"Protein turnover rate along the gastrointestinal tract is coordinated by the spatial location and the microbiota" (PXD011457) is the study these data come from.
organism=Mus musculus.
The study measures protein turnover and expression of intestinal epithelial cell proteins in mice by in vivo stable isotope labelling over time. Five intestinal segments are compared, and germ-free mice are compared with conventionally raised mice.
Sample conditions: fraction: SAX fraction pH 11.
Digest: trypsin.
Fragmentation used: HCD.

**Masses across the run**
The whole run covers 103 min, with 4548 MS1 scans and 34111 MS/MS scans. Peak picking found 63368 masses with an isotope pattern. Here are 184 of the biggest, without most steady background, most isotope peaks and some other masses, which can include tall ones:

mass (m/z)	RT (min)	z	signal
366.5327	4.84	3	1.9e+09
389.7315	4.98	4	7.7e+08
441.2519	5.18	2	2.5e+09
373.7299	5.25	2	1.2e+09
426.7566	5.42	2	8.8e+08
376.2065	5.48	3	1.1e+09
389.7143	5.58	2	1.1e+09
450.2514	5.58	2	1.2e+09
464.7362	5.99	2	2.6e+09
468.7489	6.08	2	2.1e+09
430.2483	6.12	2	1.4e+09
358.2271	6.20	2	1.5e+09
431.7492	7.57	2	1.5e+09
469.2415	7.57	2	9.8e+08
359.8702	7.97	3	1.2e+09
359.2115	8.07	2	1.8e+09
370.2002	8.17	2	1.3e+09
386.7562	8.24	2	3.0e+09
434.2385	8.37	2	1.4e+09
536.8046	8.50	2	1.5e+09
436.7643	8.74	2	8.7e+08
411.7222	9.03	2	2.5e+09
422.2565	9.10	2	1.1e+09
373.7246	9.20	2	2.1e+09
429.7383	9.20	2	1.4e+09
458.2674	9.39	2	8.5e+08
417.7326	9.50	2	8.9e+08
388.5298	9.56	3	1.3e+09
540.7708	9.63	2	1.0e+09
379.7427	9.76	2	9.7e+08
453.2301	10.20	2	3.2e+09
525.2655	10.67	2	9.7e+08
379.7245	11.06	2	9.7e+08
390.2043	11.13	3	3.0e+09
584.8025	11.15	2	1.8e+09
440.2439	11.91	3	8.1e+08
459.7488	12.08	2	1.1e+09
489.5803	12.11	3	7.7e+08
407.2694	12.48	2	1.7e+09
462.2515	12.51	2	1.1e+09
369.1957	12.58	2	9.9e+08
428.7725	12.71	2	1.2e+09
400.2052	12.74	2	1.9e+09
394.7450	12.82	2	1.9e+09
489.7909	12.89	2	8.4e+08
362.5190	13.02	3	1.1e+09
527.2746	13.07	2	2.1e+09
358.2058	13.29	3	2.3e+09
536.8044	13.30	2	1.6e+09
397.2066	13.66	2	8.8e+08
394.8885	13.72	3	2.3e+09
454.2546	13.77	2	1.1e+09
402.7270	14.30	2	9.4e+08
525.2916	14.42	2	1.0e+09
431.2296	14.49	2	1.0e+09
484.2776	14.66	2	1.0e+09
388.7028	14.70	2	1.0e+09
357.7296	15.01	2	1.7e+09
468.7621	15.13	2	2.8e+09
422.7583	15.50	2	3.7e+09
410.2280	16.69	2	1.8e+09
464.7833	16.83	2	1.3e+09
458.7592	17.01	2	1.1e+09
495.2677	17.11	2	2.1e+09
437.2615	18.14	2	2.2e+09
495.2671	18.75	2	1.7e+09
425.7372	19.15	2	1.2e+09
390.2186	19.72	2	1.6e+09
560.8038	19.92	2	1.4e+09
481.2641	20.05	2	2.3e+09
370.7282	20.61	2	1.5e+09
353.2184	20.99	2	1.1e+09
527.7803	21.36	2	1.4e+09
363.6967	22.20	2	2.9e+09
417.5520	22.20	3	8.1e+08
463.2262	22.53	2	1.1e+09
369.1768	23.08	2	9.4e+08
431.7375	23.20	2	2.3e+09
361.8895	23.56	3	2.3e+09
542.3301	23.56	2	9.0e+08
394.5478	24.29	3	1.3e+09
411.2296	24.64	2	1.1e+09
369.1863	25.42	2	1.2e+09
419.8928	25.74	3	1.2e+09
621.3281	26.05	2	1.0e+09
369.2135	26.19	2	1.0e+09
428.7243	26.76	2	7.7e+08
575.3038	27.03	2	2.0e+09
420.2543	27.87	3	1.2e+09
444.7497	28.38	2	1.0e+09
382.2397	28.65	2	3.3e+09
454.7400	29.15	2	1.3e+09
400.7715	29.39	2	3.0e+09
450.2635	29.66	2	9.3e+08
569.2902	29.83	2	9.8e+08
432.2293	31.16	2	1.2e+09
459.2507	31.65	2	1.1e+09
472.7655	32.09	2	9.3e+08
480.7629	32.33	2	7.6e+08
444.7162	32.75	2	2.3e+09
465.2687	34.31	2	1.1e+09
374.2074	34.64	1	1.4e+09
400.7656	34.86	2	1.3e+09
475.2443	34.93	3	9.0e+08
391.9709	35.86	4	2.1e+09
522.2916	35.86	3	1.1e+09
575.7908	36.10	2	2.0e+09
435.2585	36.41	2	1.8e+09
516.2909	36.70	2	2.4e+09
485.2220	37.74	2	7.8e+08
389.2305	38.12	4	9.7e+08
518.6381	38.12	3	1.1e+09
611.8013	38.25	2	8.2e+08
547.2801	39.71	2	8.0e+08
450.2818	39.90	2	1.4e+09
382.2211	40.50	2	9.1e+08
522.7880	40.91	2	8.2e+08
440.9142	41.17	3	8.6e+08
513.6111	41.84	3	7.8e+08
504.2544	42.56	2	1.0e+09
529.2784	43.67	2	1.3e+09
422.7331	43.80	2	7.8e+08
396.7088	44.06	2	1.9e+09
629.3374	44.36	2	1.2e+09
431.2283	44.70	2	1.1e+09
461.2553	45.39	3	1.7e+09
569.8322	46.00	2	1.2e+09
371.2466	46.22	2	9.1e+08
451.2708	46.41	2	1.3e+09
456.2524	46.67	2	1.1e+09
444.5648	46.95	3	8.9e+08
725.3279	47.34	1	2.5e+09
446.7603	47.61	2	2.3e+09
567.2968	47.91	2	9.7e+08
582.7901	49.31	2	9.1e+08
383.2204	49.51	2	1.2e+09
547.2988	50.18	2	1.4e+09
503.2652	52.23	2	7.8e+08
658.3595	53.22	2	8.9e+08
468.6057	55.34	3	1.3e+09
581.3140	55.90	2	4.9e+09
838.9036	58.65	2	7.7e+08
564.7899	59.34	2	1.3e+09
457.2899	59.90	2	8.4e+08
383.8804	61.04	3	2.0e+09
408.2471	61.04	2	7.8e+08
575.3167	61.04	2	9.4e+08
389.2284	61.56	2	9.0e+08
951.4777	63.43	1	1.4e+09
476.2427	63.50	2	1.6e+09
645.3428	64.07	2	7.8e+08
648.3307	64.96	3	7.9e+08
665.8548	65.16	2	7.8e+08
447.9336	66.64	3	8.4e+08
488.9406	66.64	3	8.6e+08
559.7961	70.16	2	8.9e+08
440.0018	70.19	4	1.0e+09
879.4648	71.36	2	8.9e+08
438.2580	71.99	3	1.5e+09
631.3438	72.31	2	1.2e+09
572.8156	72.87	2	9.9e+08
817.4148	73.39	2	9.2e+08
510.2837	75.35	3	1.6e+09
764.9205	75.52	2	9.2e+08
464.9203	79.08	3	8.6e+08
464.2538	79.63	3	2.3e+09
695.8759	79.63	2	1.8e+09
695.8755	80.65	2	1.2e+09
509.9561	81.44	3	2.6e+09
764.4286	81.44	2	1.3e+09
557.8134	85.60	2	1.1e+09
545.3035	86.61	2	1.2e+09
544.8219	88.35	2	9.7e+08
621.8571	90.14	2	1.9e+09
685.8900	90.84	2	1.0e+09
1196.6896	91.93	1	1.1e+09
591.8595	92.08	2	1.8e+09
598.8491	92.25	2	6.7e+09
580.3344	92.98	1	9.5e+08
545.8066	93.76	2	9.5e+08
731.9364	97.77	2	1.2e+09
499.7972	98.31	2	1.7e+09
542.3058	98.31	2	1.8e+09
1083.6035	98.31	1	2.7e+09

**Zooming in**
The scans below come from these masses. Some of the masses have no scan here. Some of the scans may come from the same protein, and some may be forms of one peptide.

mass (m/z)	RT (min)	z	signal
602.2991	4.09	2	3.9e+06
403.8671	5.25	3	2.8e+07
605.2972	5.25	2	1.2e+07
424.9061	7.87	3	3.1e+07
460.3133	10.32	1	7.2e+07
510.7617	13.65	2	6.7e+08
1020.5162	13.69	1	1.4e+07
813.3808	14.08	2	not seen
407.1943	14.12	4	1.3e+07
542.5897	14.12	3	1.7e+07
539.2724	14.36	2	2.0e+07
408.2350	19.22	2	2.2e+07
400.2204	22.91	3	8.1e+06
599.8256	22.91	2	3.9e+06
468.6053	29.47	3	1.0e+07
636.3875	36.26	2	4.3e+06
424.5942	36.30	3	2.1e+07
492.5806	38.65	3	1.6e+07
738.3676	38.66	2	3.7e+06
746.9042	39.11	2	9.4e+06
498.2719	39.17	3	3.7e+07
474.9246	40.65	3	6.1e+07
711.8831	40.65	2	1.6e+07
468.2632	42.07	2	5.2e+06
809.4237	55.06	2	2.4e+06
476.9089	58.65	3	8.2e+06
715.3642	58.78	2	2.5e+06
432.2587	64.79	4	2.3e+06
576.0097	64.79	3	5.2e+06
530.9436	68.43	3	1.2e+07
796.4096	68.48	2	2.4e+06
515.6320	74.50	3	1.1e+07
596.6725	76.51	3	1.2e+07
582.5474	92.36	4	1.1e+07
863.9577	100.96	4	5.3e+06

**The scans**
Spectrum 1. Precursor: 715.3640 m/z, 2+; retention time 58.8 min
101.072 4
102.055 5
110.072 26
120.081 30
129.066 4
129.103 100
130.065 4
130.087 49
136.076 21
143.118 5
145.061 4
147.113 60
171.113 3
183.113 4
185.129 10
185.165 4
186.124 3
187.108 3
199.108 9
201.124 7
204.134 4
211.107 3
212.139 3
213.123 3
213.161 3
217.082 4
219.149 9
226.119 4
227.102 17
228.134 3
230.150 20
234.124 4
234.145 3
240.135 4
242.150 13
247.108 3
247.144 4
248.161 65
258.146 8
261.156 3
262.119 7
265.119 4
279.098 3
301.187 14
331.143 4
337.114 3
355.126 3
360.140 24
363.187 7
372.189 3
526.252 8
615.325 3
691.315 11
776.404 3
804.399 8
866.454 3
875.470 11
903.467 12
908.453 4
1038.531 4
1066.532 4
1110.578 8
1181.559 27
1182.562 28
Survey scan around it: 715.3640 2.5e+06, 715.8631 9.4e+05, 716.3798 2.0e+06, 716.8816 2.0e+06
Fragment annotation: 147.113 = y1; 248.161 = y2; 363.187 = y3; 526.252 = y4; 145.061 = b2; 691.315 = b6; 804.399 = b7; 903.467 = b8; 1066.532 = b9; 1181.559 = b10; 129.103 = y1-H2O; 130.087 = y1-NH3; 230.150 = y2-H2O; 776.404 = a7; 875.470 = a8; 1038.531 = a9; 185.165 = int LV-CO; 213.161 = int LV; 217.082 = int DT; 234.124 = int NF-CO; 262.119 = int NF; 279.098 = int YD; 102.055 = E immonium; 120.081 = F immonium; 136.076 = Y immonium; 1182.562 = b10 iso1
Proposed sequence: SGENFRLVYDTK via the M+1 peak, firm, 99%

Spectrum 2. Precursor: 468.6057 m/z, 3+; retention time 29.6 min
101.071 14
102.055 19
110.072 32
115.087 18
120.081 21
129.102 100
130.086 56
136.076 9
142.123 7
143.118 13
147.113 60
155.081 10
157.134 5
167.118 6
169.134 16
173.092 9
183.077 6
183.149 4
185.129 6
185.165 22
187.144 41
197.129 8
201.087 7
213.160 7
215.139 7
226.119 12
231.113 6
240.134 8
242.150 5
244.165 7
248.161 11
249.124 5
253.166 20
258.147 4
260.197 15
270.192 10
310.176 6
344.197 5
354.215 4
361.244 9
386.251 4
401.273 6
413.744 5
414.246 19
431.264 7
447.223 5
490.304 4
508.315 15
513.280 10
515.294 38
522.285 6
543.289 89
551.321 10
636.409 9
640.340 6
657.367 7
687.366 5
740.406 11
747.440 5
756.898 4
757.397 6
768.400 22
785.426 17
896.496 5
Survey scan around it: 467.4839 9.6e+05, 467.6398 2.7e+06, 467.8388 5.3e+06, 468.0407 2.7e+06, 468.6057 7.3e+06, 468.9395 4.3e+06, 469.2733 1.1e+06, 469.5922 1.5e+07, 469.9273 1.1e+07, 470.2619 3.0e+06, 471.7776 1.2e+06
Fragment annotation: 147.113 = y1; 260.197 = y2; 361.244 = y3; 508.315 = y4; 636.409 = y5; 431.264 = y7^2+; 270.192 = b2; 414.246 = b4; 543.289 = b5; 640.340 = b6; 768.400 = b7; 896.496 = b8; 522.285 = b9^2+; 129.102 = y1-H2O; 130.086 = y1-NH3; 490.304 = y4-H2O; 747.440 = y6-NH3; 515.294 = y9-H2O^2+; 253.166 = b2-NH3; 513.280 = b9-H2O^2+; 386.251 = a4; 740.406 = a7; 187.144 = int TL-CO; 197.129 = int TL-H2O; 215.139 = int TL; 226.119 = int PQ; 231.113 = int FT-H2O; 249.124 = int FT; 354.215 = int PQK; 101.071 = Q immonium; 102.055 = E immonium; 120.081 = F immonium
Proposed sequence: LRSGEPQKFTLK, firm, 99%

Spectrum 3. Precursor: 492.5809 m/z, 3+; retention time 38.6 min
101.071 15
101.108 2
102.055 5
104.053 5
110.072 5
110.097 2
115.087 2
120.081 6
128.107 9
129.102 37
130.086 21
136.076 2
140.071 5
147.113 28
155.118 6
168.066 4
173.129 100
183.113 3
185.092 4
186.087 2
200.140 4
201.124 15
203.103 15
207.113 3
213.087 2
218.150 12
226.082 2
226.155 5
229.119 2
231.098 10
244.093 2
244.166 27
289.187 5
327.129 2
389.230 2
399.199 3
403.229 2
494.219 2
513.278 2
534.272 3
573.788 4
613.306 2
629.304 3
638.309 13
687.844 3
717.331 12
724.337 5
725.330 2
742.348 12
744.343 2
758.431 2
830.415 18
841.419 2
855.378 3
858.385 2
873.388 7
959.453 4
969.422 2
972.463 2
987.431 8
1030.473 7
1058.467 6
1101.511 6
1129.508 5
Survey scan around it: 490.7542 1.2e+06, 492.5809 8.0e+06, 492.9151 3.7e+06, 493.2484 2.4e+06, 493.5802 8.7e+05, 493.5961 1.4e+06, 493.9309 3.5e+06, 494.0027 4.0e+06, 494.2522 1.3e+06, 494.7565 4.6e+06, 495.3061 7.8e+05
Fragment annotation: 147.113 = y1; 218.150 = y2; 289.187 = y3; 403.229 = y4; 534.272 = y5; 573.788 = y10^2+; 638.309 = y11^2+; 687.844 = y12^2+; 201.124 = b2; 129.102 = y1-H2O; 130.086 = y1-NH3; 200.140 = y2-H2O; 629.304 = y11-H2O^2+; 183.113 = b2-H2O; 173.129 = a2; 186.087 = int NA; 226.082 = int EN-H2O; 229.119 = int VE; 244.093 = int EN; 513.278 = int ENLR; 101.108 = K immonium; 102.055 = E immonium; 104.053 = M immonium
Proposed sequence: TVENLRNDMNAAK, firm, 99%

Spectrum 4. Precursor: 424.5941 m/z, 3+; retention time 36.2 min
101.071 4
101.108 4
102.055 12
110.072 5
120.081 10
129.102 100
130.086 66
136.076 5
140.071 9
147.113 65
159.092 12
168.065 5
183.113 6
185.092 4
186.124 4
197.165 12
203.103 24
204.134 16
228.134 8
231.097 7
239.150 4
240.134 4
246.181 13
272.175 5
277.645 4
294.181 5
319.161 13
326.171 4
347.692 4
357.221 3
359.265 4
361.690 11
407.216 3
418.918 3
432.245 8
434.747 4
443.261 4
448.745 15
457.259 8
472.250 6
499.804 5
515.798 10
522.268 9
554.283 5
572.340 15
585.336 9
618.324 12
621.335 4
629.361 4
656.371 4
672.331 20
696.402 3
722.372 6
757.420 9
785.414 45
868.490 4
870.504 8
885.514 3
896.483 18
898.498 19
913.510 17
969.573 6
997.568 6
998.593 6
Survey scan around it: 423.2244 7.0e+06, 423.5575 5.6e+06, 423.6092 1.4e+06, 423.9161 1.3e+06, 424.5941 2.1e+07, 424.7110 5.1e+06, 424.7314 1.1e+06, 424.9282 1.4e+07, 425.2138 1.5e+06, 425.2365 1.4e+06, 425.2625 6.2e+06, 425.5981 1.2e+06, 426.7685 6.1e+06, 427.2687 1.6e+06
Fragment annotation: 147.113 = y1; 246.181 = y2; 359.265 = y3; 515.798 = y9^2+; 572.340 = y10^2+; 357.221 = b6^2+; 913.510 = b8; 457.259 = b8^2+; 129.102 = y1-H2O; 130.086 = y1-NH3; 696.402 = b6-NH3; 896.483 = b8-NH3; 448.745 = b8-NH3^2+; 101.108 = a1; 885.514 = a8; 418.918 = precursor-NH3^3+; 472.250 = int SRLD; 102.055 = E immonium
Proposed sequence: KISRLDAELVK, firm, 99%

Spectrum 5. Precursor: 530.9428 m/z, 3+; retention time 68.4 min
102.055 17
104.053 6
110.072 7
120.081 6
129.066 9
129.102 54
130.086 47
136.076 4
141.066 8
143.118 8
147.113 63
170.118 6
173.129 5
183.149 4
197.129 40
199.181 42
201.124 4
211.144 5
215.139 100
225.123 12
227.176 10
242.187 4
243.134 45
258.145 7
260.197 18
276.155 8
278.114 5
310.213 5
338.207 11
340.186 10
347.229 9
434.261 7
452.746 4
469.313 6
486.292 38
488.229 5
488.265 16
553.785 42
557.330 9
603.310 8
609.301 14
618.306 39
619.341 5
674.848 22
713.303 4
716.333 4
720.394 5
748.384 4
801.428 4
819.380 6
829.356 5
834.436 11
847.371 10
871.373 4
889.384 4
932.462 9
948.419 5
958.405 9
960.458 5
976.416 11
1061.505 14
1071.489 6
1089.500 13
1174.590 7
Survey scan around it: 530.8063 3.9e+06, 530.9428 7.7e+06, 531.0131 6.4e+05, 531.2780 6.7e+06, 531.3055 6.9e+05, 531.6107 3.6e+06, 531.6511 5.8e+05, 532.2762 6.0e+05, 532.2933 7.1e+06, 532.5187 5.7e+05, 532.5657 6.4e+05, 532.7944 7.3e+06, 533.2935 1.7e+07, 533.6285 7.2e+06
Fragment annotation: 147.113 = y1; 260.197 = y2; 347.229 = y3; 434.261 = y4; 619.341 = y7; 748.384 = y8; 452.746 = y9^2+; 488.265 = y10^2+; 553.785 = y11^2+; 618.306 = y12^2+; 674.848 = y13^2+; 243.134 = b2; 129.102 = y1-H2O; 130.086 = y1-NH3; 242.187 = y2-H2O; 609.301 = y12-H2O^2+; 225.123 = b2-H2O; 338.207 = b3-H2O; 102.055 = a1; 215.139 = a2; 129.066 = int GA; 173.129 = int SL-CO; 201.124 = int SL; 488.229 = int EMAR; 104.053 = M immonium
Proposed sequence: ELLEMAREGGASSLK, firm, 99%
Probably mixed in: LLNYAPLEK, 2+, precursor 530.81. Ions: 227.176 = b2; 276.155 = y2; 486.292 = y4; 557.330 = y5; 720.394 = y6; 834.436 = y7

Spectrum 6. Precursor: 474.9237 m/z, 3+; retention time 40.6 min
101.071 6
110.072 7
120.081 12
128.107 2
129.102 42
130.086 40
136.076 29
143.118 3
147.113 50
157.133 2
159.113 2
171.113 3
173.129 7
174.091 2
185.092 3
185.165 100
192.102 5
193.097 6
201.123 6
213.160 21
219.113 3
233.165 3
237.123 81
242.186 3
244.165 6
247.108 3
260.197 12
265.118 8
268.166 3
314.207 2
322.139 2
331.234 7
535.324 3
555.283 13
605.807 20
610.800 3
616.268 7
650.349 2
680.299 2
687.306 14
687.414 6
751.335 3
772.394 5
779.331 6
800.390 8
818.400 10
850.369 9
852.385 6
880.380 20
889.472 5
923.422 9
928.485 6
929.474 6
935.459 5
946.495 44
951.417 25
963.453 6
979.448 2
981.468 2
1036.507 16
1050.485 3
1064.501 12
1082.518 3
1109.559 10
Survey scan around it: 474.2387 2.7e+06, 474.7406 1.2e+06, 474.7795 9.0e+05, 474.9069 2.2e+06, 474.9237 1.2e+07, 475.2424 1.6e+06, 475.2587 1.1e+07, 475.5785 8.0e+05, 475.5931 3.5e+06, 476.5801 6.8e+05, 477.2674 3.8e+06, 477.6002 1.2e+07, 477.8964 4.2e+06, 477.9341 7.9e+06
Fragment annotation: 147.113 = y1; 260.197 = y2; 331.234 = y3; 687.414 = y6; 889.472 = y8; 946.495 = y9; 1109.559 = y10; 555.283 = y10^2+; 605.807 = y11^2+; 213.160 = b2; 314.207 = b3; 129.102 = y1-H2O; 130.086 = y1-NH3; 242.186 = y2-H2O; 928.485 = y9-H2O; 929.474 = y9-NH3; 185.165 = a2; 173.129 = int VT-CO; 201.123 = int VT; 237.123 = int TY-CO; 247.108 = int TY-H2O; 265.118 = int TY; 322.139 = int TYG; 136.076 = Y immonium
Proposed sequence: LVTYGSDRAEALK, firm, 99%

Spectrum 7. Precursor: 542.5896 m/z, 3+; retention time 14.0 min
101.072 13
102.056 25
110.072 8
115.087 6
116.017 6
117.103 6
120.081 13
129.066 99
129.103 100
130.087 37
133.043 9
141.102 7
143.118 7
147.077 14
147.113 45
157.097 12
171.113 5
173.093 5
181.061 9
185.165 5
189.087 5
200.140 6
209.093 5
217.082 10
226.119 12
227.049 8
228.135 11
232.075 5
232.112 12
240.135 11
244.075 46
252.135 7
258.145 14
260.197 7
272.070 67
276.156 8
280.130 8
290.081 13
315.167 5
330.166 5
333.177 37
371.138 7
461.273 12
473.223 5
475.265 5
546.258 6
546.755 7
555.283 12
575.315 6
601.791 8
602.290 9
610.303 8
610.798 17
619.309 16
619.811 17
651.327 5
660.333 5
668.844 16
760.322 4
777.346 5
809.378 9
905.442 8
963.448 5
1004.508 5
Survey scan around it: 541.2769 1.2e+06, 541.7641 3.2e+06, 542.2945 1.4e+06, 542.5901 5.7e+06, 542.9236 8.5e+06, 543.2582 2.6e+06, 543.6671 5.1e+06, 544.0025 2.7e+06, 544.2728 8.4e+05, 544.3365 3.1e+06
Fragment annotation: 147.113 = y1; 276.156 = y2; 333.177 = y3; 461.273 = y4; 575.315 = y5; 475.265 = y8^2+; 555.283 = y9^2+; 619.309 = y10^2+; 668.844 = y11^2+; 290.081 = b2; 129.103 = y1-H2O; 130.087 = y1-NH3; 258.145 = y2-H2O; 315.167 = y3-H2O; 610.303 = y10-H2O^2+; 610.798 = y10-NH3^2+; 660.333 = y11-NH3^2+; 272.070 = b2-H2O; 371.138 = b3-H2O; 102.056 = a1; 101.072 = Q immonium; 120.081 = F immonium; 133.043 = C(cam) immonium; 619.811 = y10^2+ iso1
Proposed sequence: EC[Carbamidomethyl]VQC[Carbamidomethyl]RAFNKGEK, firm, 99%

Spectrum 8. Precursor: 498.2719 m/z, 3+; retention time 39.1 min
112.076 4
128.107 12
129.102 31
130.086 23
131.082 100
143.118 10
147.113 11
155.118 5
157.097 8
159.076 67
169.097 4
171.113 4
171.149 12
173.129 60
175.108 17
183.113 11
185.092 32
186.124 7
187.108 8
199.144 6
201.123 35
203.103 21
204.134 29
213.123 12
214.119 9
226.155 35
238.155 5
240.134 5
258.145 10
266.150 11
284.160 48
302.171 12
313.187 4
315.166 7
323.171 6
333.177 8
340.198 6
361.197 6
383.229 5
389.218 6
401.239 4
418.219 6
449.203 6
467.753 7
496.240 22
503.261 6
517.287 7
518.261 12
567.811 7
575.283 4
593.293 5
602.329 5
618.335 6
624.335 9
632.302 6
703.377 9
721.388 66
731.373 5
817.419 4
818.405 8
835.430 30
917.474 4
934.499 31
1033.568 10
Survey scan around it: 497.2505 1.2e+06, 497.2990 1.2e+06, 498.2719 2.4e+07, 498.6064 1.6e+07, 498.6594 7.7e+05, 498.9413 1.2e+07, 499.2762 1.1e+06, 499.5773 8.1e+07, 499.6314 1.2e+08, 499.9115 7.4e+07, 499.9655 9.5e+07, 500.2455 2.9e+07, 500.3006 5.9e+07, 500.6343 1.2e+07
Fragment annotation: 147.113 = y1; 204.134 = y2; 333.177 = y3; 496.240 = y4; 624.335 = y5; 721.388 = y6; 361.197 = y6^2+; 835.430 = y7; 418.219 = y7^2+; 934.499 = y8; 467.753 = y8^2+; 1033.568 = y9; 517.287 = y9^2+; 567.811 = y10^2+; 618.335 = y11^2+; 159.076 = b2; 258.145 = b3; 129.102 = y1-H2O; 130.086 = y1-NH3; 186.124 = y2-H2O; 187.108 = y2-NH3; 315.166 = y3-H2O; 817.419 = y7-H2O; 818.405 = y7-NH3; 917.474 = y8-NH3; 240.134 = b3-H2O; 131.082 = a2; 143.118 = int AV-CO; 171.113 = int AV; 171.149 = int VV-CO; 173.129 = int VT-CO; 175.108 = int TT-CO; 183.113 = int VT-H2O; 185.092 = int TT-H2O; 199.144 = int VV; 201.123 = int VT; 203.103 = int TT; 214.119 = int VN; 226.155 = int PK; 284.160 = int VTT-H2O; 302.171 = int VTT; 313.187 = int VVN; 340.198 = int NPK; 389.218 = int PKY; 401.239 = int VTTV; 503.261 = int NPKY; 518.261 = int PKYE; 575.283 = int PKYEG
Proposed sequence: SAVTTVVNPKYEGK, firm, 99%

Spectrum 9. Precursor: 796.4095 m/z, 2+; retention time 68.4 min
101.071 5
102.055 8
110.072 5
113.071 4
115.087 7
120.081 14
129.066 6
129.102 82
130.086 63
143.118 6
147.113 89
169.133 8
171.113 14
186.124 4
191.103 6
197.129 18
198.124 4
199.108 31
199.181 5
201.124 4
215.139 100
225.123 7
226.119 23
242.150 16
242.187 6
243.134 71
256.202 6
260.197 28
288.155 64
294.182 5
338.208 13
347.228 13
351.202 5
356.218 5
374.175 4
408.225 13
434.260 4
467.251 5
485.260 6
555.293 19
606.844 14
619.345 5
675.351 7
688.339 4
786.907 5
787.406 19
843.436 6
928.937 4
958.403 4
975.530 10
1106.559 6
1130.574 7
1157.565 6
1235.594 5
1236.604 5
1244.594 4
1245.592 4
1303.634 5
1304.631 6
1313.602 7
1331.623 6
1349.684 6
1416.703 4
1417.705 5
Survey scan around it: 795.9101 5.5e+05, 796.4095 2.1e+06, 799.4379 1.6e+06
Fragment annotation: 147.113 = y1; 260.197 = y2; 347.228 = y3; 434.260 = y4; 619.345 = y7; 975.530 = y10; 1106.559 = y11; 1235.594 = y12; 243.134 = b2; 356.218 = b3; 485.260 = b4; 843.436 = b7; 1157.565 = b11; 1244.594 = b12; 1331.623 = b13; 129.102 = y1-H2O; 130.086 = y1-NH3; 242.187 = y2-H2O; 225.123 = b2-H2O; 338.208 = b3-H2O; 467.251 = b4-H2O; 1313.602 = b13-H2O; 102.055 = a1; 215.139 = a2; 1303.634 = a13; 786.907 = precursor-H2O^2+; 787.406 = precursor-NH3^2+; 101.071 = int GA-CO; 129.066 = int GA; 201.124 = int SL; 288.155 = int SSL; 374.175 = int LEM; 1236.604 = y12 iso1; 1245.592 = b12 iso1; 1304.631 = a13 iso1
Proposed sequence: ELLEMAREGGASSLK via the M+1 peak, firm, 99%

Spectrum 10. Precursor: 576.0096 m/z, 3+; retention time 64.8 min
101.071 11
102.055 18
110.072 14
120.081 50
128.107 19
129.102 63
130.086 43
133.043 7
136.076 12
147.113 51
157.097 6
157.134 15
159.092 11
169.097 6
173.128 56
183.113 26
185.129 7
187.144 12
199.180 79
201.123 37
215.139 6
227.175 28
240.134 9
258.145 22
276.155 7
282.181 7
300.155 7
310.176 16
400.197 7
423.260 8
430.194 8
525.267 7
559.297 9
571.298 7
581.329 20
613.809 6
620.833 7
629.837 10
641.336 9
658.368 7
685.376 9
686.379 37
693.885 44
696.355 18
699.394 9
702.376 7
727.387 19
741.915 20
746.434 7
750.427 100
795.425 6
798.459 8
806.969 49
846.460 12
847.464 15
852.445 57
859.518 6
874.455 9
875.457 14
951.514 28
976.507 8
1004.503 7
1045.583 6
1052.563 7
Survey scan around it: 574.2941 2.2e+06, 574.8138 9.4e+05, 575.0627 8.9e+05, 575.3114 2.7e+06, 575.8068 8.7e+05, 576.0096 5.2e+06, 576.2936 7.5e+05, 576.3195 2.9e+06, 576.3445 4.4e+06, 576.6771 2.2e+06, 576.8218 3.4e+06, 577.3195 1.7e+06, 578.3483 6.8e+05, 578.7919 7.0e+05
Fragment annotation: 147.113 = y1; 746.434 = y6; 859.518 = y7; 1045.583 = y9; 658.368 = y11^2+; 693.885 = y12^2+; 750.427 = y13^2+; 806.969 = y14^2+; 227.175 = b2; 129.102 = y1-H2O; 130.086 = y1-NH3; 685.376 = y12-NH3^2+; 741.915 = y13-NH3^2+; 798.459 = y14-NH3^2+; 199.180 = a2; 300.155 = int GEI; 102.055 = E immonium; 133.043 = C(cam) immonium
Proposed sequence: ILIANRGEIAC[Carbamidomethyl]RVIK, firm, 99%

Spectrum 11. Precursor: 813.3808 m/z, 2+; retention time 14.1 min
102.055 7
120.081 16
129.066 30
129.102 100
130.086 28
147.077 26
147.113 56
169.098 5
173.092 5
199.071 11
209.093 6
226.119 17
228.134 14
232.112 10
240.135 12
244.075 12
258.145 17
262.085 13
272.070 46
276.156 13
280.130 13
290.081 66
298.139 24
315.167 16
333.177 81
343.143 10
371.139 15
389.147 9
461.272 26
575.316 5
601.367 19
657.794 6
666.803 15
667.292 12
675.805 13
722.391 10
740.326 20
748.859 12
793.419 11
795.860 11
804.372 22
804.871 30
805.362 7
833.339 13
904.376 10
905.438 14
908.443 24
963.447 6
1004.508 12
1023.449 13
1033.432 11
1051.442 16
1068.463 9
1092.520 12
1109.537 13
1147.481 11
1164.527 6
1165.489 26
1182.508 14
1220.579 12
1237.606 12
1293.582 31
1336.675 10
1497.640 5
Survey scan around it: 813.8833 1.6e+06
The same neutral mass as scan 7, at another charge and at about the same time. Shared peaks include scan 7's b2, y1, y2, y3, y4 and y5.
Fragment annotation: 147.113 = y1; 276.156 = y2; 333.177 = y3; 461.272 = y4; 575.316 = y5; 793.419 = y7; 1237.606 = y10; 1336.675 = y11; 748.859 = y12^2+; 290.081 = b2; 389.147 = b3; 833.339 = b6; 904.376 = b7; 1051.442 = b8; 1165.489 = b9; 1293.582 = b10; 675.805 = b11^2+; 740.326 = b12^2+; 129.102 = y1-H2O; 130.086 = y1-NH3; 258.145 = y2-H2O; 315.167 = y3-H2O; 1092.520 = y9-NH3; 1220.579 = y10-NH3; 272.070 = b2-H2O; 371.139 = b3-H2O; 1033.432 = b8-H2O; 1147.481 = b9-H2O; 666.803 = b11-H2O^2+; 667.292 = b11-NH3^2+; 102.055 = a1; 262.085 = a2; 1023.449 = a8; 804.372 = precursor-H2O^2+; 804.871 = precursor-NH3^2+; 228.134 = int VQ; 120.081 = F immonium
Proposed sequence: EC[Carbamidomethyl]VQC[Carbamidomethyl]RAFNKGEK, firm, 99%

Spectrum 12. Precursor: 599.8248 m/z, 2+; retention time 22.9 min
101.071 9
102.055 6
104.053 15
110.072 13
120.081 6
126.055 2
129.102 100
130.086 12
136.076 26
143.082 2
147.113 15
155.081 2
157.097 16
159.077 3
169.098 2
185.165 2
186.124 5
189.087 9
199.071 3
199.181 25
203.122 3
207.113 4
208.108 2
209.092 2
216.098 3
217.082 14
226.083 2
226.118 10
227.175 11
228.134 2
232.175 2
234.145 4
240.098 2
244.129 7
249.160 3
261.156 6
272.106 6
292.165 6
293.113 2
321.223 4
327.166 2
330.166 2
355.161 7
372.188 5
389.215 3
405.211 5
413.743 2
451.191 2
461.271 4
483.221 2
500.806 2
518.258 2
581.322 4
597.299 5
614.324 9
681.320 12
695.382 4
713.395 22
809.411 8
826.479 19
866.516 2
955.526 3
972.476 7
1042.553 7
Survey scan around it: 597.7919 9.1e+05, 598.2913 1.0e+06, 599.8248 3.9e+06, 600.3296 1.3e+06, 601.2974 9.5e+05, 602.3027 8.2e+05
Fragment annotation: 147.113 = y1; 261.156 = y2; 389.215 = y3; 518.258 = y4; 681.320 = y5; 809.411 = y6; 405.211 = y6^2+; 972.476 = y7; 227.175 = b2; 129.102 = y1-H2O; 130.086 = y1-NH3; 244.129 = y2-NH3; 372.188 = y3-NH3; 199.181 = a2; 101.071 = Q immonium; 102.055 = E immonium; 136.076 = Y immonium
Proposed sequence: ILYKYEQNK, firm, 99%

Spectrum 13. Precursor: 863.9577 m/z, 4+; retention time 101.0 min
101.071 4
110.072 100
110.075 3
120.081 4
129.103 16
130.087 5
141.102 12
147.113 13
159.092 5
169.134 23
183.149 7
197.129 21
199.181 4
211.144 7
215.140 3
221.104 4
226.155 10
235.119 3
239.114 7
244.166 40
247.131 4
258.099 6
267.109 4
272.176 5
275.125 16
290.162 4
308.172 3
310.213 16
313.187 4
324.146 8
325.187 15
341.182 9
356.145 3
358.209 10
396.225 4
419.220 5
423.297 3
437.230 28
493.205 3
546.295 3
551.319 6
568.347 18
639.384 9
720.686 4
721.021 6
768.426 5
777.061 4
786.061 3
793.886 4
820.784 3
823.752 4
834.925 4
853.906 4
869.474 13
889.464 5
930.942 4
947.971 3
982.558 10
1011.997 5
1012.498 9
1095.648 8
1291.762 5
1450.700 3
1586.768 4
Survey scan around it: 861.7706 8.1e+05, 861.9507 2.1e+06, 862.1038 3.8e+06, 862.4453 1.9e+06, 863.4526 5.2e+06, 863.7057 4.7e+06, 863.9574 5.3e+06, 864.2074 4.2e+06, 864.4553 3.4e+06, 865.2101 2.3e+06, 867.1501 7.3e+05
Fragment annotation: nothing assigned
Proposed sequence: unassigned

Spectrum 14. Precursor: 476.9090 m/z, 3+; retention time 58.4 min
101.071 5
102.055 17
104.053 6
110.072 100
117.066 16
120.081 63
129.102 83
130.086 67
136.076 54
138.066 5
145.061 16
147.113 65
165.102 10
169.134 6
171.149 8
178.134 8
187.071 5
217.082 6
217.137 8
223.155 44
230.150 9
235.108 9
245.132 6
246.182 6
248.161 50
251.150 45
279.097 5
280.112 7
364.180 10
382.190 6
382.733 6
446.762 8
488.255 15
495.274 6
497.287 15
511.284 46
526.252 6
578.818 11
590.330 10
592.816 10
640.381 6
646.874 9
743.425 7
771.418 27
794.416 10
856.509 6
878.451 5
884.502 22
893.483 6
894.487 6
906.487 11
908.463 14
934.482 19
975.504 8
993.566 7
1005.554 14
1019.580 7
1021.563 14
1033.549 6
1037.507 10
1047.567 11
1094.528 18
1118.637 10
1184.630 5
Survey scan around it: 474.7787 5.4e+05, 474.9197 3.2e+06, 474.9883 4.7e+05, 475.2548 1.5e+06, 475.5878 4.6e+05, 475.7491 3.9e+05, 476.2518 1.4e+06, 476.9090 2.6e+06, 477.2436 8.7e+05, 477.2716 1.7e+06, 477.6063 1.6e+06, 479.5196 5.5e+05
Fragment annotation: 147.113 = y1; 248.161 = y2; 526.252 = y4; 145.061 = b2; 129.102 = y1-H2O; 130.086 = y1-NH3; 230.150 = y2-H2O; 117.066 = a2; 102.055 = E immonium; 120.081 = F immonium; 136.076 = Y immonium
Proposed sequence: SGENFRLVYDTK, good, 90%
Probably mixed in: HLMLLRQEYVK, 3+, precursor 477.27. Ions: 246.182 = y2; 251.150 = b2; 382.190 = b3; 495.274 = b4; 1021.563 = b8; 1184.630 = b9

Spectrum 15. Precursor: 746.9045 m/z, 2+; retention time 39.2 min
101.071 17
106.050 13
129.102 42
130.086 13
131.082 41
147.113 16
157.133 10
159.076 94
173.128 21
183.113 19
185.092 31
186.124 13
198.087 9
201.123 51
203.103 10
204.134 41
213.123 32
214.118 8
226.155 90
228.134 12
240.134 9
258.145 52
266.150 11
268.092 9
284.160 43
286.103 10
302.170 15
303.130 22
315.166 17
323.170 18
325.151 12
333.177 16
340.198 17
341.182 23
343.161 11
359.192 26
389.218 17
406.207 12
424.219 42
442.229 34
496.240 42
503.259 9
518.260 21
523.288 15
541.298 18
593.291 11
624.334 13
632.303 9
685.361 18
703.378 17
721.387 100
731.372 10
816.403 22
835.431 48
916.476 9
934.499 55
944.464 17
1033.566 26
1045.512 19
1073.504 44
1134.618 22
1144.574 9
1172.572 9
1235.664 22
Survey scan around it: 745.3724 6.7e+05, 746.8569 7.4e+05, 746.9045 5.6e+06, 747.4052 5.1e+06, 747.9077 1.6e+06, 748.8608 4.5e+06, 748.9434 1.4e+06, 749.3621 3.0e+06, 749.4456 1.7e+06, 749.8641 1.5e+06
The same neutral mass as scan 8, in a different charge state and at about the same time. The peaks in common include that scan's y2, y3, y4, y5, y6, y7, y8 and y9.
Fragment annotation: 147.113 = y1; 204.134 = y2; 333.177 = y3; 496.240 = y4; 624.334 = y5; 721.387 = y6; 835.431 = y7; 934.499 = y8; 1033.566 = y9; 1134.618 = y10; 1235.664 = y11; 159.076 = b2; 258.145 = b3; 359.192 = b4; 129.102 = y1-H2O; 130.086 = y1-NH3; 186.124 = y2-H2O; 315.166 = y3-H2O; 240.134 = b3-H2O; 341.182 = b4-H2O; 442.229 = b5-H2O; 541.298 = b6-H2O; 131.082 = a2; 173.128 = int VT-CO; 183.113 = int VT-H2O; 185.092 = int TT-H2O; 201.123 = int VT; 203.103 = int TT; 214.118 = int VN; 226.155 = int PK; 284.160 = int VTT-H2O; 302.170 = int VTT; 340.198 = int NPK; 389.218 = int PKY; 503.259 = int NPKY; 518.260 = int PKYE
Proposed sequence: SAVTTVVNPKYEGK, firm, 99%

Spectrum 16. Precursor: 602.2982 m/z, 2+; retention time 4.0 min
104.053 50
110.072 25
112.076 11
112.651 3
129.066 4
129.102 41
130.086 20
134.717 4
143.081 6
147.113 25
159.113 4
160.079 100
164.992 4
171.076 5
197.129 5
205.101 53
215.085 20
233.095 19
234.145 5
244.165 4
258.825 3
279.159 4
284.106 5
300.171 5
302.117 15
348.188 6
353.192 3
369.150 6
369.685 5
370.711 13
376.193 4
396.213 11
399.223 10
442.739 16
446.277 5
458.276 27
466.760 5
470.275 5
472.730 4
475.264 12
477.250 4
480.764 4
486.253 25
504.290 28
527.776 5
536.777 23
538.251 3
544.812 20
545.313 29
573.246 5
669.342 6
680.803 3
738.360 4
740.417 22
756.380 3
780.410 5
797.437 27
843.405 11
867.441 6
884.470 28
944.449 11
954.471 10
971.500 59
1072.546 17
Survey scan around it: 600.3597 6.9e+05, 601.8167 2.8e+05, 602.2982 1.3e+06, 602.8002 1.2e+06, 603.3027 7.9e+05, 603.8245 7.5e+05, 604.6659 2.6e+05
Fragment annotation: 147.113 = y1; 234.145 = y2; 348.188 = y3; 504.290 = y4; 740.417 = y6; 370.711 = y6^2+; 797.437 = y7; 399.223 = y7^2+; 884.470 = y8; 442.739 = y8^2+; 971.500 = y9; 486.253 = y9^2+; 1072.546 = y10; 536.777 = y10^2+; 233.095 = b2; 129.102 = y1-H2O; 130.086 = y1-NH3; 780.410 = y7-NH3; 867.441 = y8-NH3; 954.471 = y9-NH3; 477.250 = y9-H2O^2+; 527.776 = y10-H2O^2+; 215.085 = b2-H2O; 302.117 = b3-H2O; 205.101 = a2; 369.150 = int SSGH; 104.053 = M immonium; 110.072 = H immonium
Proposed sequence: MTSSGHVRNSK, firm, 99%

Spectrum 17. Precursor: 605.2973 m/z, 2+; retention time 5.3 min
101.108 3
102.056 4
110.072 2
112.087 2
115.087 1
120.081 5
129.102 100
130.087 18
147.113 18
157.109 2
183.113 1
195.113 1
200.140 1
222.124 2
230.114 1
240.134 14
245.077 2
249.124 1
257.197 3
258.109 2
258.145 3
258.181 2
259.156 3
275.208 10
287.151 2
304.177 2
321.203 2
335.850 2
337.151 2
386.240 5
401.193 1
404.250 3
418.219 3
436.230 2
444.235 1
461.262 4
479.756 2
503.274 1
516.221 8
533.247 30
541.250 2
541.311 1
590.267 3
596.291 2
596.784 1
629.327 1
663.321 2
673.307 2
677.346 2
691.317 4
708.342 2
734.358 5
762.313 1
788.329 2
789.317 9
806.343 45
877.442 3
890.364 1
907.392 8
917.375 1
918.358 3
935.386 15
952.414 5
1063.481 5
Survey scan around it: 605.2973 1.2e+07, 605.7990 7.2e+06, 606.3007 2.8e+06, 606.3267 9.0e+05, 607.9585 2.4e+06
Fragment annotation: 147.113 = y1; 275.208 = y2; 404.250 = y3; 677.346 = y6; 304.177 = b2; 418.219 = b3; 533.247 = b4; 590.267 = b5; 691.317 = b6; 806.343 = b7; 935.386 = b8; 1063.481 = b9; 129.102 = y1-H2O; 130.087 = y1-NH3; 257.197 = y2-H2O; 258.181 = y2-NH3; 386.240 = y3-H2O; 287.151 = b2-NH3; 401.193 = b3-NH3; 516.221 = b4-NH3; 673.307 = b6-H2O; 788.329 = b7-H2O; 789.317 = b7-NH3; 917.375 = b8-H2O; 918.358 = b8-NH3; 663.321 = a6; 907.392 = a8; 596.291 = precursor-H2O^2+; 596.784 = precursor-NH3^2+; 240.134 = int EK-H2O; 245.077 = int DE; 258.145 = int EK; 101.108 = K immonium; 102.056 = E immonium; 112.087 = R-NH3 immonium; 120.081 = F immonium
Proposed sequence: RFNDGTDEKK, firm, 99%

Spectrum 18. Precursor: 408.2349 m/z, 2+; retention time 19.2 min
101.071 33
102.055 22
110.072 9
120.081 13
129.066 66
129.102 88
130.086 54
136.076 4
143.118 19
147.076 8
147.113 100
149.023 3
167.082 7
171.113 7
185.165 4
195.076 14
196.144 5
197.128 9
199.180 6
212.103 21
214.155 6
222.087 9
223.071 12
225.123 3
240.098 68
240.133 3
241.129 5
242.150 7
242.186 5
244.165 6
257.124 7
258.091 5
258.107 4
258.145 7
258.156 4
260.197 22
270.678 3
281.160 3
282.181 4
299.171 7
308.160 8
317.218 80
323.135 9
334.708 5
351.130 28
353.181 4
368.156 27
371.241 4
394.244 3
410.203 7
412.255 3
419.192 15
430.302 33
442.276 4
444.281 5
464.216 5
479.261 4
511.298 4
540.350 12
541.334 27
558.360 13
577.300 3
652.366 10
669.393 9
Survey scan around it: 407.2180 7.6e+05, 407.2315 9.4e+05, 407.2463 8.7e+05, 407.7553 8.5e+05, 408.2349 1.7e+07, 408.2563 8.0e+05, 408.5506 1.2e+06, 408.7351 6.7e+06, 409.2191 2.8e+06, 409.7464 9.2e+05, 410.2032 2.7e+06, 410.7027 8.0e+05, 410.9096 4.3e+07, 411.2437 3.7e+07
Fragment annotation: 147.113 = y1; 260.197 = y2; 317.218 = y3; 430.302 = y4; 558.360 = y5; 258.107 = b2; 129.102 = y1-H2O; 130.086 = y1-NH3; 242.186 = y2-H2O; 541.334 = y5-NH3; 669.393 = y6-NH3; 240.098 = b2-H2O; 368.156 = b3-H2O; 102.055 = a1; 143.118 = int LG-CO; 171.113 = int LG; 214.155 = int QL-CO; 242.150 = int QL; 257.124 = int QQ; 299.171 = int QLG; 412.255 = int QLGL; 101.071 = Q immonium
Proposed sequence: EQQLGLK, firm, 99%

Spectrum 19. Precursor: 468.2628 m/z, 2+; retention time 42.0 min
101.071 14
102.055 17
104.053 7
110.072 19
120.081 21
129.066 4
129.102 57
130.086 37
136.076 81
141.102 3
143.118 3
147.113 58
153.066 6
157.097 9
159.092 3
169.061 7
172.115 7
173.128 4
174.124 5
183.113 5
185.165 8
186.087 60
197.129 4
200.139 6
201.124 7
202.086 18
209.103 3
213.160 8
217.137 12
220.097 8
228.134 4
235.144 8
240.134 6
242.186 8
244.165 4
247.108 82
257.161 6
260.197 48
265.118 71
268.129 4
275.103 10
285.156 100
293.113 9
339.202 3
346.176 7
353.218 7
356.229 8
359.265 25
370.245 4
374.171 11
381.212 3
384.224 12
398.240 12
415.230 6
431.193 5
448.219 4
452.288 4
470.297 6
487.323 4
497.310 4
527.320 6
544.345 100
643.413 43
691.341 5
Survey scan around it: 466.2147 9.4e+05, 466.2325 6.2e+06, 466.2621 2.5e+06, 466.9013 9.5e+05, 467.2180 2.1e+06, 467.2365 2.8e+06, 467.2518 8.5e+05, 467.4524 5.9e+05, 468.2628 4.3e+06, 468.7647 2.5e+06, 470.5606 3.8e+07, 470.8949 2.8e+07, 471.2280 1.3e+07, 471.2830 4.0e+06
Fragment annotation: 147.113 = y1; 260.197 = y2; 359.265 = y3; 487.323 = y4; 244.165 = y4^2+; 544.345 = y5; 643.413 = y6; 293.113 = b2; 129.102 = y1-H2O; 130.086 = y1-NH3; 242.186 = y2-H2O; 470.297 = y4-NH3; 527.320 = y5-NH3; 275.103 = b2-H2O; 374.171 = b3-H2O; 431.193 = b4-H2O; 102.055 = a1; 265.118 = a2; 157.097 = int VG; 185.165 = int VL-CO; 186.087 = int GQ; 200.139 = int QV-CO; 213.160 = int VL; 228.134 = int QV; 285.156 = int VGQ; 384.224 = int VGQV; 398.240 = int GQVL; 448.219 = int YVGQ; 101.071 = Q immonium; 136.076 = Y immonium
Proposed sequence: EYVGQVLK, firm, 99%

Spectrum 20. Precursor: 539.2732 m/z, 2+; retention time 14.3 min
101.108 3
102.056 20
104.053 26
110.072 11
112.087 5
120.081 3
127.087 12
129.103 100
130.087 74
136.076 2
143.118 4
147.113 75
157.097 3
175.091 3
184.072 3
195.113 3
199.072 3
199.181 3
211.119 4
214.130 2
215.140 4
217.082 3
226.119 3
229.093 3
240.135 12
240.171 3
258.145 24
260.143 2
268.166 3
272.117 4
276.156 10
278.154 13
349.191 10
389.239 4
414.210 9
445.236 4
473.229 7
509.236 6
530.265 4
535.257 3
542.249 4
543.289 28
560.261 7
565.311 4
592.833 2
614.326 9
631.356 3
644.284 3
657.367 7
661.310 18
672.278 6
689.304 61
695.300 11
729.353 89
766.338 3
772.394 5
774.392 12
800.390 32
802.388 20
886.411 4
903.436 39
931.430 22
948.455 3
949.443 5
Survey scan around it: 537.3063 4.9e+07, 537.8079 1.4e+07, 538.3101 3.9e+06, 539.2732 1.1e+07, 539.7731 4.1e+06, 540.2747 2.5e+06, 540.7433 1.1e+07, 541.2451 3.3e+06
Fragment annotation: 147.113 = y1; 278.154 = y2; 349.191 = y3; 535.257 = y5; 214.130 = b1; 543.289 = b4; 614.326 = b5; 729.353 = b6; 800.390 = b7; 931.430 = b8; 129.103 = y1-H2O; 130.087 = y1-NH3; 260.143 = y2-H2O; 772.394 = a7; 903.436 = a8; 530.265 = precursor-H2O^2+; 199.072 = int TD-H2O; 215.140 = int LT; 217.082 = int TD; 101.108 = K immonium; 104.053 = M immonium; 112.087 = R-NH3 immonium
Proposed sequence: [Carbamidomethyl]-RLTDADAMK, fair, 80%
Probably mixed in: RC[Carbamidomethyl]GVSELEK, 2+, precursor 539.27. Ions: 276.156 = y2; 389.239 = y3; 473.229 = b4; 560.261 = b5; 689.304 = b6; 802.388 = b7

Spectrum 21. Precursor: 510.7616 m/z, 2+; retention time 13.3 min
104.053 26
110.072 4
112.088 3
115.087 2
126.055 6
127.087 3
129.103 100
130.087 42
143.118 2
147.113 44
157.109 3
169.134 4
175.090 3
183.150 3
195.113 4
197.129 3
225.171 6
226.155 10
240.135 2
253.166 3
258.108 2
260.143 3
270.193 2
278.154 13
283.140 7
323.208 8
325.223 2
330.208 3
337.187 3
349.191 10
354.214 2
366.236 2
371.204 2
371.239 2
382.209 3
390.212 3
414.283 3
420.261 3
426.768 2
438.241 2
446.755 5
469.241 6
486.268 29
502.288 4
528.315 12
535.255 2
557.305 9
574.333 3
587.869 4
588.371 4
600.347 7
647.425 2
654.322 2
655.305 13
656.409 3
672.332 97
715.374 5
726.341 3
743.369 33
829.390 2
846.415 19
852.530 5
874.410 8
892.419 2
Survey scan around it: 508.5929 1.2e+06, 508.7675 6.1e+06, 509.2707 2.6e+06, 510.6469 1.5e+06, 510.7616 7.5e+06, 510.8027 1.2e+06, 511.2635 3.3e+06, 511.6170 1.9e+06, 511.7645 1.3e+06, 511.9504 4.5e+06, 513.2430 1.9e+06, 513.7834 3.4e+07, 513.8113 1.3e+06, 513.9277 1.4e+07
Fragment annotation: 147.113 = y1; 278.154 = y2; 349.191 = y3; 535.255 = y5; 270.193 = b2; 371.239 = b3; 486.268 = b4; 557.305 = b5; 672.332 = b6; 743.369 = b7; 874.410 = b8; 129.103 = y1-H2O; 130.087 = y1-NH3; 260.143 = y2-H2O; 253.166 = b2-NH3; 354.214 = b3-NH3; 469.241 = b4-NH3; 654.322 = b6-H2O; 655.305 = b6-NH3; 726.341 = b7-NH3; 715.374 = a7; 846.415 = a8; 258.108 = int ADA; 104.053 = M immonium; 112.088 = R-NH3 immonium
Proposed sequence: RLTDADAMK, firm, 99%

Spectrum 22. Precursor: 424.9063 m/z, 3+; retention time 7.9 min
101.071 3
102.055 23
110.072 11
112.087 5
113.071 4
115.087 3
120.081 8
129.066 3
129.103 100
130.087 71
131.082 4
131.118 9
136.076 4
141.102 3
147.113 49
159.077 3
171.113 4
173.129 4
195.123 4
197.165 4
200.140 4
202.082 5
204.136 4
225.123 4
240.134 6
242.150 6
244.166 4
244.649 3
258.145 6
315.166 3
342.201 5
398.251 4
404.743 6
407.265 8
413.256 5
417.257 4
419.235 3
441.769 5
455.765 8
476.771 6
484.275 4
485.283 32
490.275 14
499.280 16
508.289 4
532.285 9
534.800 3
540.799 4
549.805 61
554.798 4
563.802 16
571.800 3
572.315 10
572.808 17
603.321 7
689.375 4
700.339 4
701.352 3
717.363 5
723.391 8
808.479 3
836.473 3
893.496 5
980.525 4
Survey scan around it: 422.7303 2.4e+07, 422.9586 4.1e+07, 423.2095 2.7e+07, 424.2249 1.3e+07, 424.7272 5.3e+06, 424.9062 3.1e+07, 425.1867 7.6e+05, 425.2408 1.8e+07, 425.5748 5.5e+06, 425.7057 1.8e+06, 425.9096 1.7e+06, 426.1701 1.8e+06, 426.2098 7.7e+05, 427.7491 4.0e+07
Fragment annotation: 147.113 = y1; 131.082 = y2^2+; 417.257 = y3; 532.285 = y4; 603.321 = y5; 717.363 = y6; 572.808 = y10^2+; 563.802 = b10^2+; 129.103 = y1-H2O; 130.087 = y1-NH3; 700.339 = y6-NH3; 554.798 = b10-H2O^2+; 315.166 = int LSN; 112.087 = R-NH3 immonium
Proposed sequence: KLSNLNADRNK, good, 95%

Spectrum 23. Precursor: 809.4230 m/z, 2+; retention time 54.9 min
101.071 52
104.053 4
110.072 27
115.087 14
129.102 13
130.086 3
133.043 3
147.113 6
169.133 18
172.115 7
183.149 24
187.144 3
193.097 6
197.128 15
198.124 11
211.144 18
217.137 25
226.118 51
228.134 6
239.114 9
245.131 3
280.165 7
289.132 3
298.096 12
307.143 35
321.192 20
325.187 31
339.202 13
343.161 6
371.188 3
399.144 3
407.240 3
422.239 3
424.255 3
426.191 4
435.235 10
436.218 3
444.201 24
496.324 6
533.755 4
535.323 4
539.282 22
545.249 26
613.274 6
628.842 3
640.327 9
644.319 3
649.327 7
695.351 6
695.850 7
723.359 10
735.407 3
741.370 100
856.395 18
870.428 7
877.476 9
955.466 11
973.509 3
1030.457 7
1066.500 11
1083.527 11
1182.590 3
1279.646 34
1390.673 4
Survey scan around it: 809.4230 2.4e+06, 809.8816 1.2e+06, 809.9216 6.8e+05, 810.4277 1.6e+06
Fragment annotation: 147.113 = y1; 307.143 = y2; 444.201 = y3; 545.249 = y4; 644.319 = y5; 741.370 = y6; 856.395 = y7; 955.466 = y8; 1083.527 = y9; 1182.590 = y10; 1279.646 = y11; 640.327 = y11^2+; 211.144 = b2; 339.202 = b3; 535.323 = b5; 877.476 = b8; 129.102 = y1-H2O; 130.086 = y1-NH3; 289.132 = y2-H2O; 426.191 = y3-H2O; 723.359 = y6-H2O; 1066.500 = y9-NH3; 533.755 = y9-NH3^2+; 1390.673 = y12-NH3; 695.351 = y12-H2O^2+; 321.192 = b3-H2O; 183.149 = a2; 169.133 = int PV-CO; 197.128 = int PV; 198.124 = int PQ-CO; 226.118 = int PQ; 228.134 = int VQ; 239.114 = int TH; 298.096 = int HC[Carbamidomethyl]; 325.187 = int QPV; 343.161 = int QVD; 399.144 = int THC[Carbamidomethyl]; 422.239 = int PQPV; 424.255 = int PVQV; 435.235 = int PVTH; 539.282 = int PVQVD; 101.071 = Q immonium; 110.072 = H immonium; 133.043 = C(cam) immonium; 695.850 = y12-H2O^2+ iso1
Proposed sequence: LPQPVQVDPVTHC[Carbamidomethyl]K, firm, 99%

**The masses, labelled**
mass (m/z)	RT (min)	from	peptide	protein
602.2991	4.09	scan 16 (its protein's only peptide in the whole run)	MTSSGHVRNSK	Llgl2 (rests on one peptide)
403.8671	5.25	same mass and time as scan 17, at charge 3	RFNDGTDEKK	Atp5f1a
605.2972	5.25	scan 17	RFNDGTDEKK	Atp5f1a
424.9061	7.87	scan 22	KLSNLNADRNK	Lrrc1
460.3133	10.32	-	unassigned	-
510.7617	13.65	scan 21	RLTDADAMK	Atp5f1a
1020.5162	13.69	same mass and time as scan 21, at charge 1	RLTDADAMK	Atp5f1a
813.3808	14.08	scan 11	EC[Carbamidomethyl]VQC[Carbamidomethyl]RAFNKGEK	Itgb1
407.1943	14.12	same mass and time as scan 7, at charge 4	EC[Carbamidomethyl]VQC[Carbamidomethyl]RAFNKGEK	Itgb1
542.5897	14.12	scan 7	EC[Carbamidomethyl]VQC[Carbamidomethyl]RAFNKGEK	Itgb1
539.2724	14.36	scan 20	[Carbamidomethyl]-RLTDADAMK (uncertain)	Atp5f1a, if the peptide is right
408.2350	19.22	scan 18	EQQLGLK	Cops7a
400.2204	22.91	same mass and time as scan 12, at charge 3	ILYKYEQNK	Gna11
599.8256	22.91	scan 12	ILYKYEQNK	Gna11
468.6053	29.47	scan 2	LRSGEPQKFTLK	Itgb1
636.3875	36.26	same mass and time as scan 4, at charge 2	KISRLDAELVK	Chmp5
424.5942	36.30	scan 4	KISRLDAELVK	Chmp5
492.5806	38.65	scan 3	TVENLRNDMNAAK	Lrrc1
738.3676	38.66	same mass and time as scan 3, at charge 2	TVENLRNDMNAAK	Lrrc1
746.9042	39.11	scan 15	SAVTTVVNPKYEGK	Itgb1
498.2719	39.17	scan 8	SAVTTVVNPKYEGK	Itgb1
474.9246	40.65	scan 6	LVTYGSDRAEALK	Pcca
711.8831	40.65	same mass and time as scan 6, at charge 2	LVTYGSDRAEALK	Pcca
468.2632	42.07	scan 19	EYVGQVLK	Irf3
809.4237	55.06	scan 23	LPQPVQVDPVTHC[Carbamidomethyl]K	Itgb1
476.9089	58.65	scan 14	SGENFRLVYDTK	a variant or close relative of Rps4x
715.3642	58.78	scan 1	SGENFRLVYDTK via the M+1 peak	a variant or close relative of Rps4x
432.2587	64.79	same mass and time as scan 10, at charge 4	ILIANRGEIAC[Carbamidomethyl]RVIK	Pcca
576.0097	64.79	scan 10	ILIANRGEIAC[Carbamidomethyl]RVIK	Pcca
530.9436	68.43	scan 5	ELLEMAREGGASSLK	Irf3
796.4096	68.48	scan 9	ELLEMAREGGASSLK via the M+1 peak	Irf3
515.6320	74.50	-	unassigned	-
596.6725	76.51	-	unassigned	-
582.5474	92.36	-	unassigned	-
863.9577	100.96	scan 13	unassigned	-

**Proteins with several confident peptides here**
- Scans 2, 7, 8, 11, 15 and 23: 4 peptides of Integrin beta-1 (Itgb1, P09055). These scans cover residues 123-134, 645-657, 679-692 and 785-798 of its 798 residues.
- Scans 3 and 22: 2 peptides of Leucine-rich repeat-containing protein 1 (Lrrc1, Q80VQ1). These scans cover residues 313-323 and 492-504 of its 524 residues.
- Scans 5, 9 and 19: 2 peptides of Interferon regulatory factor 3 (Irf3, P70671). These scans cover residues 252-259 and 367-381 of its 419 residues.
- Scans 6 and 10: 2 peptides of Propionyl-CoA carboxylase alpha chain, mitochondrial (Pcca, Q91ZA3). These scans cover residues 62-76 and 448-460 of its 724 residues.
- Scans 17 and 21: 2 peptides of ATP synthase F(1) complex subunit alpha, mitochondrial (Atp5f1a, Q03265). These scans cover residues 231-240 and 262-270 of its 553 residues. Scan 20 may belong here too.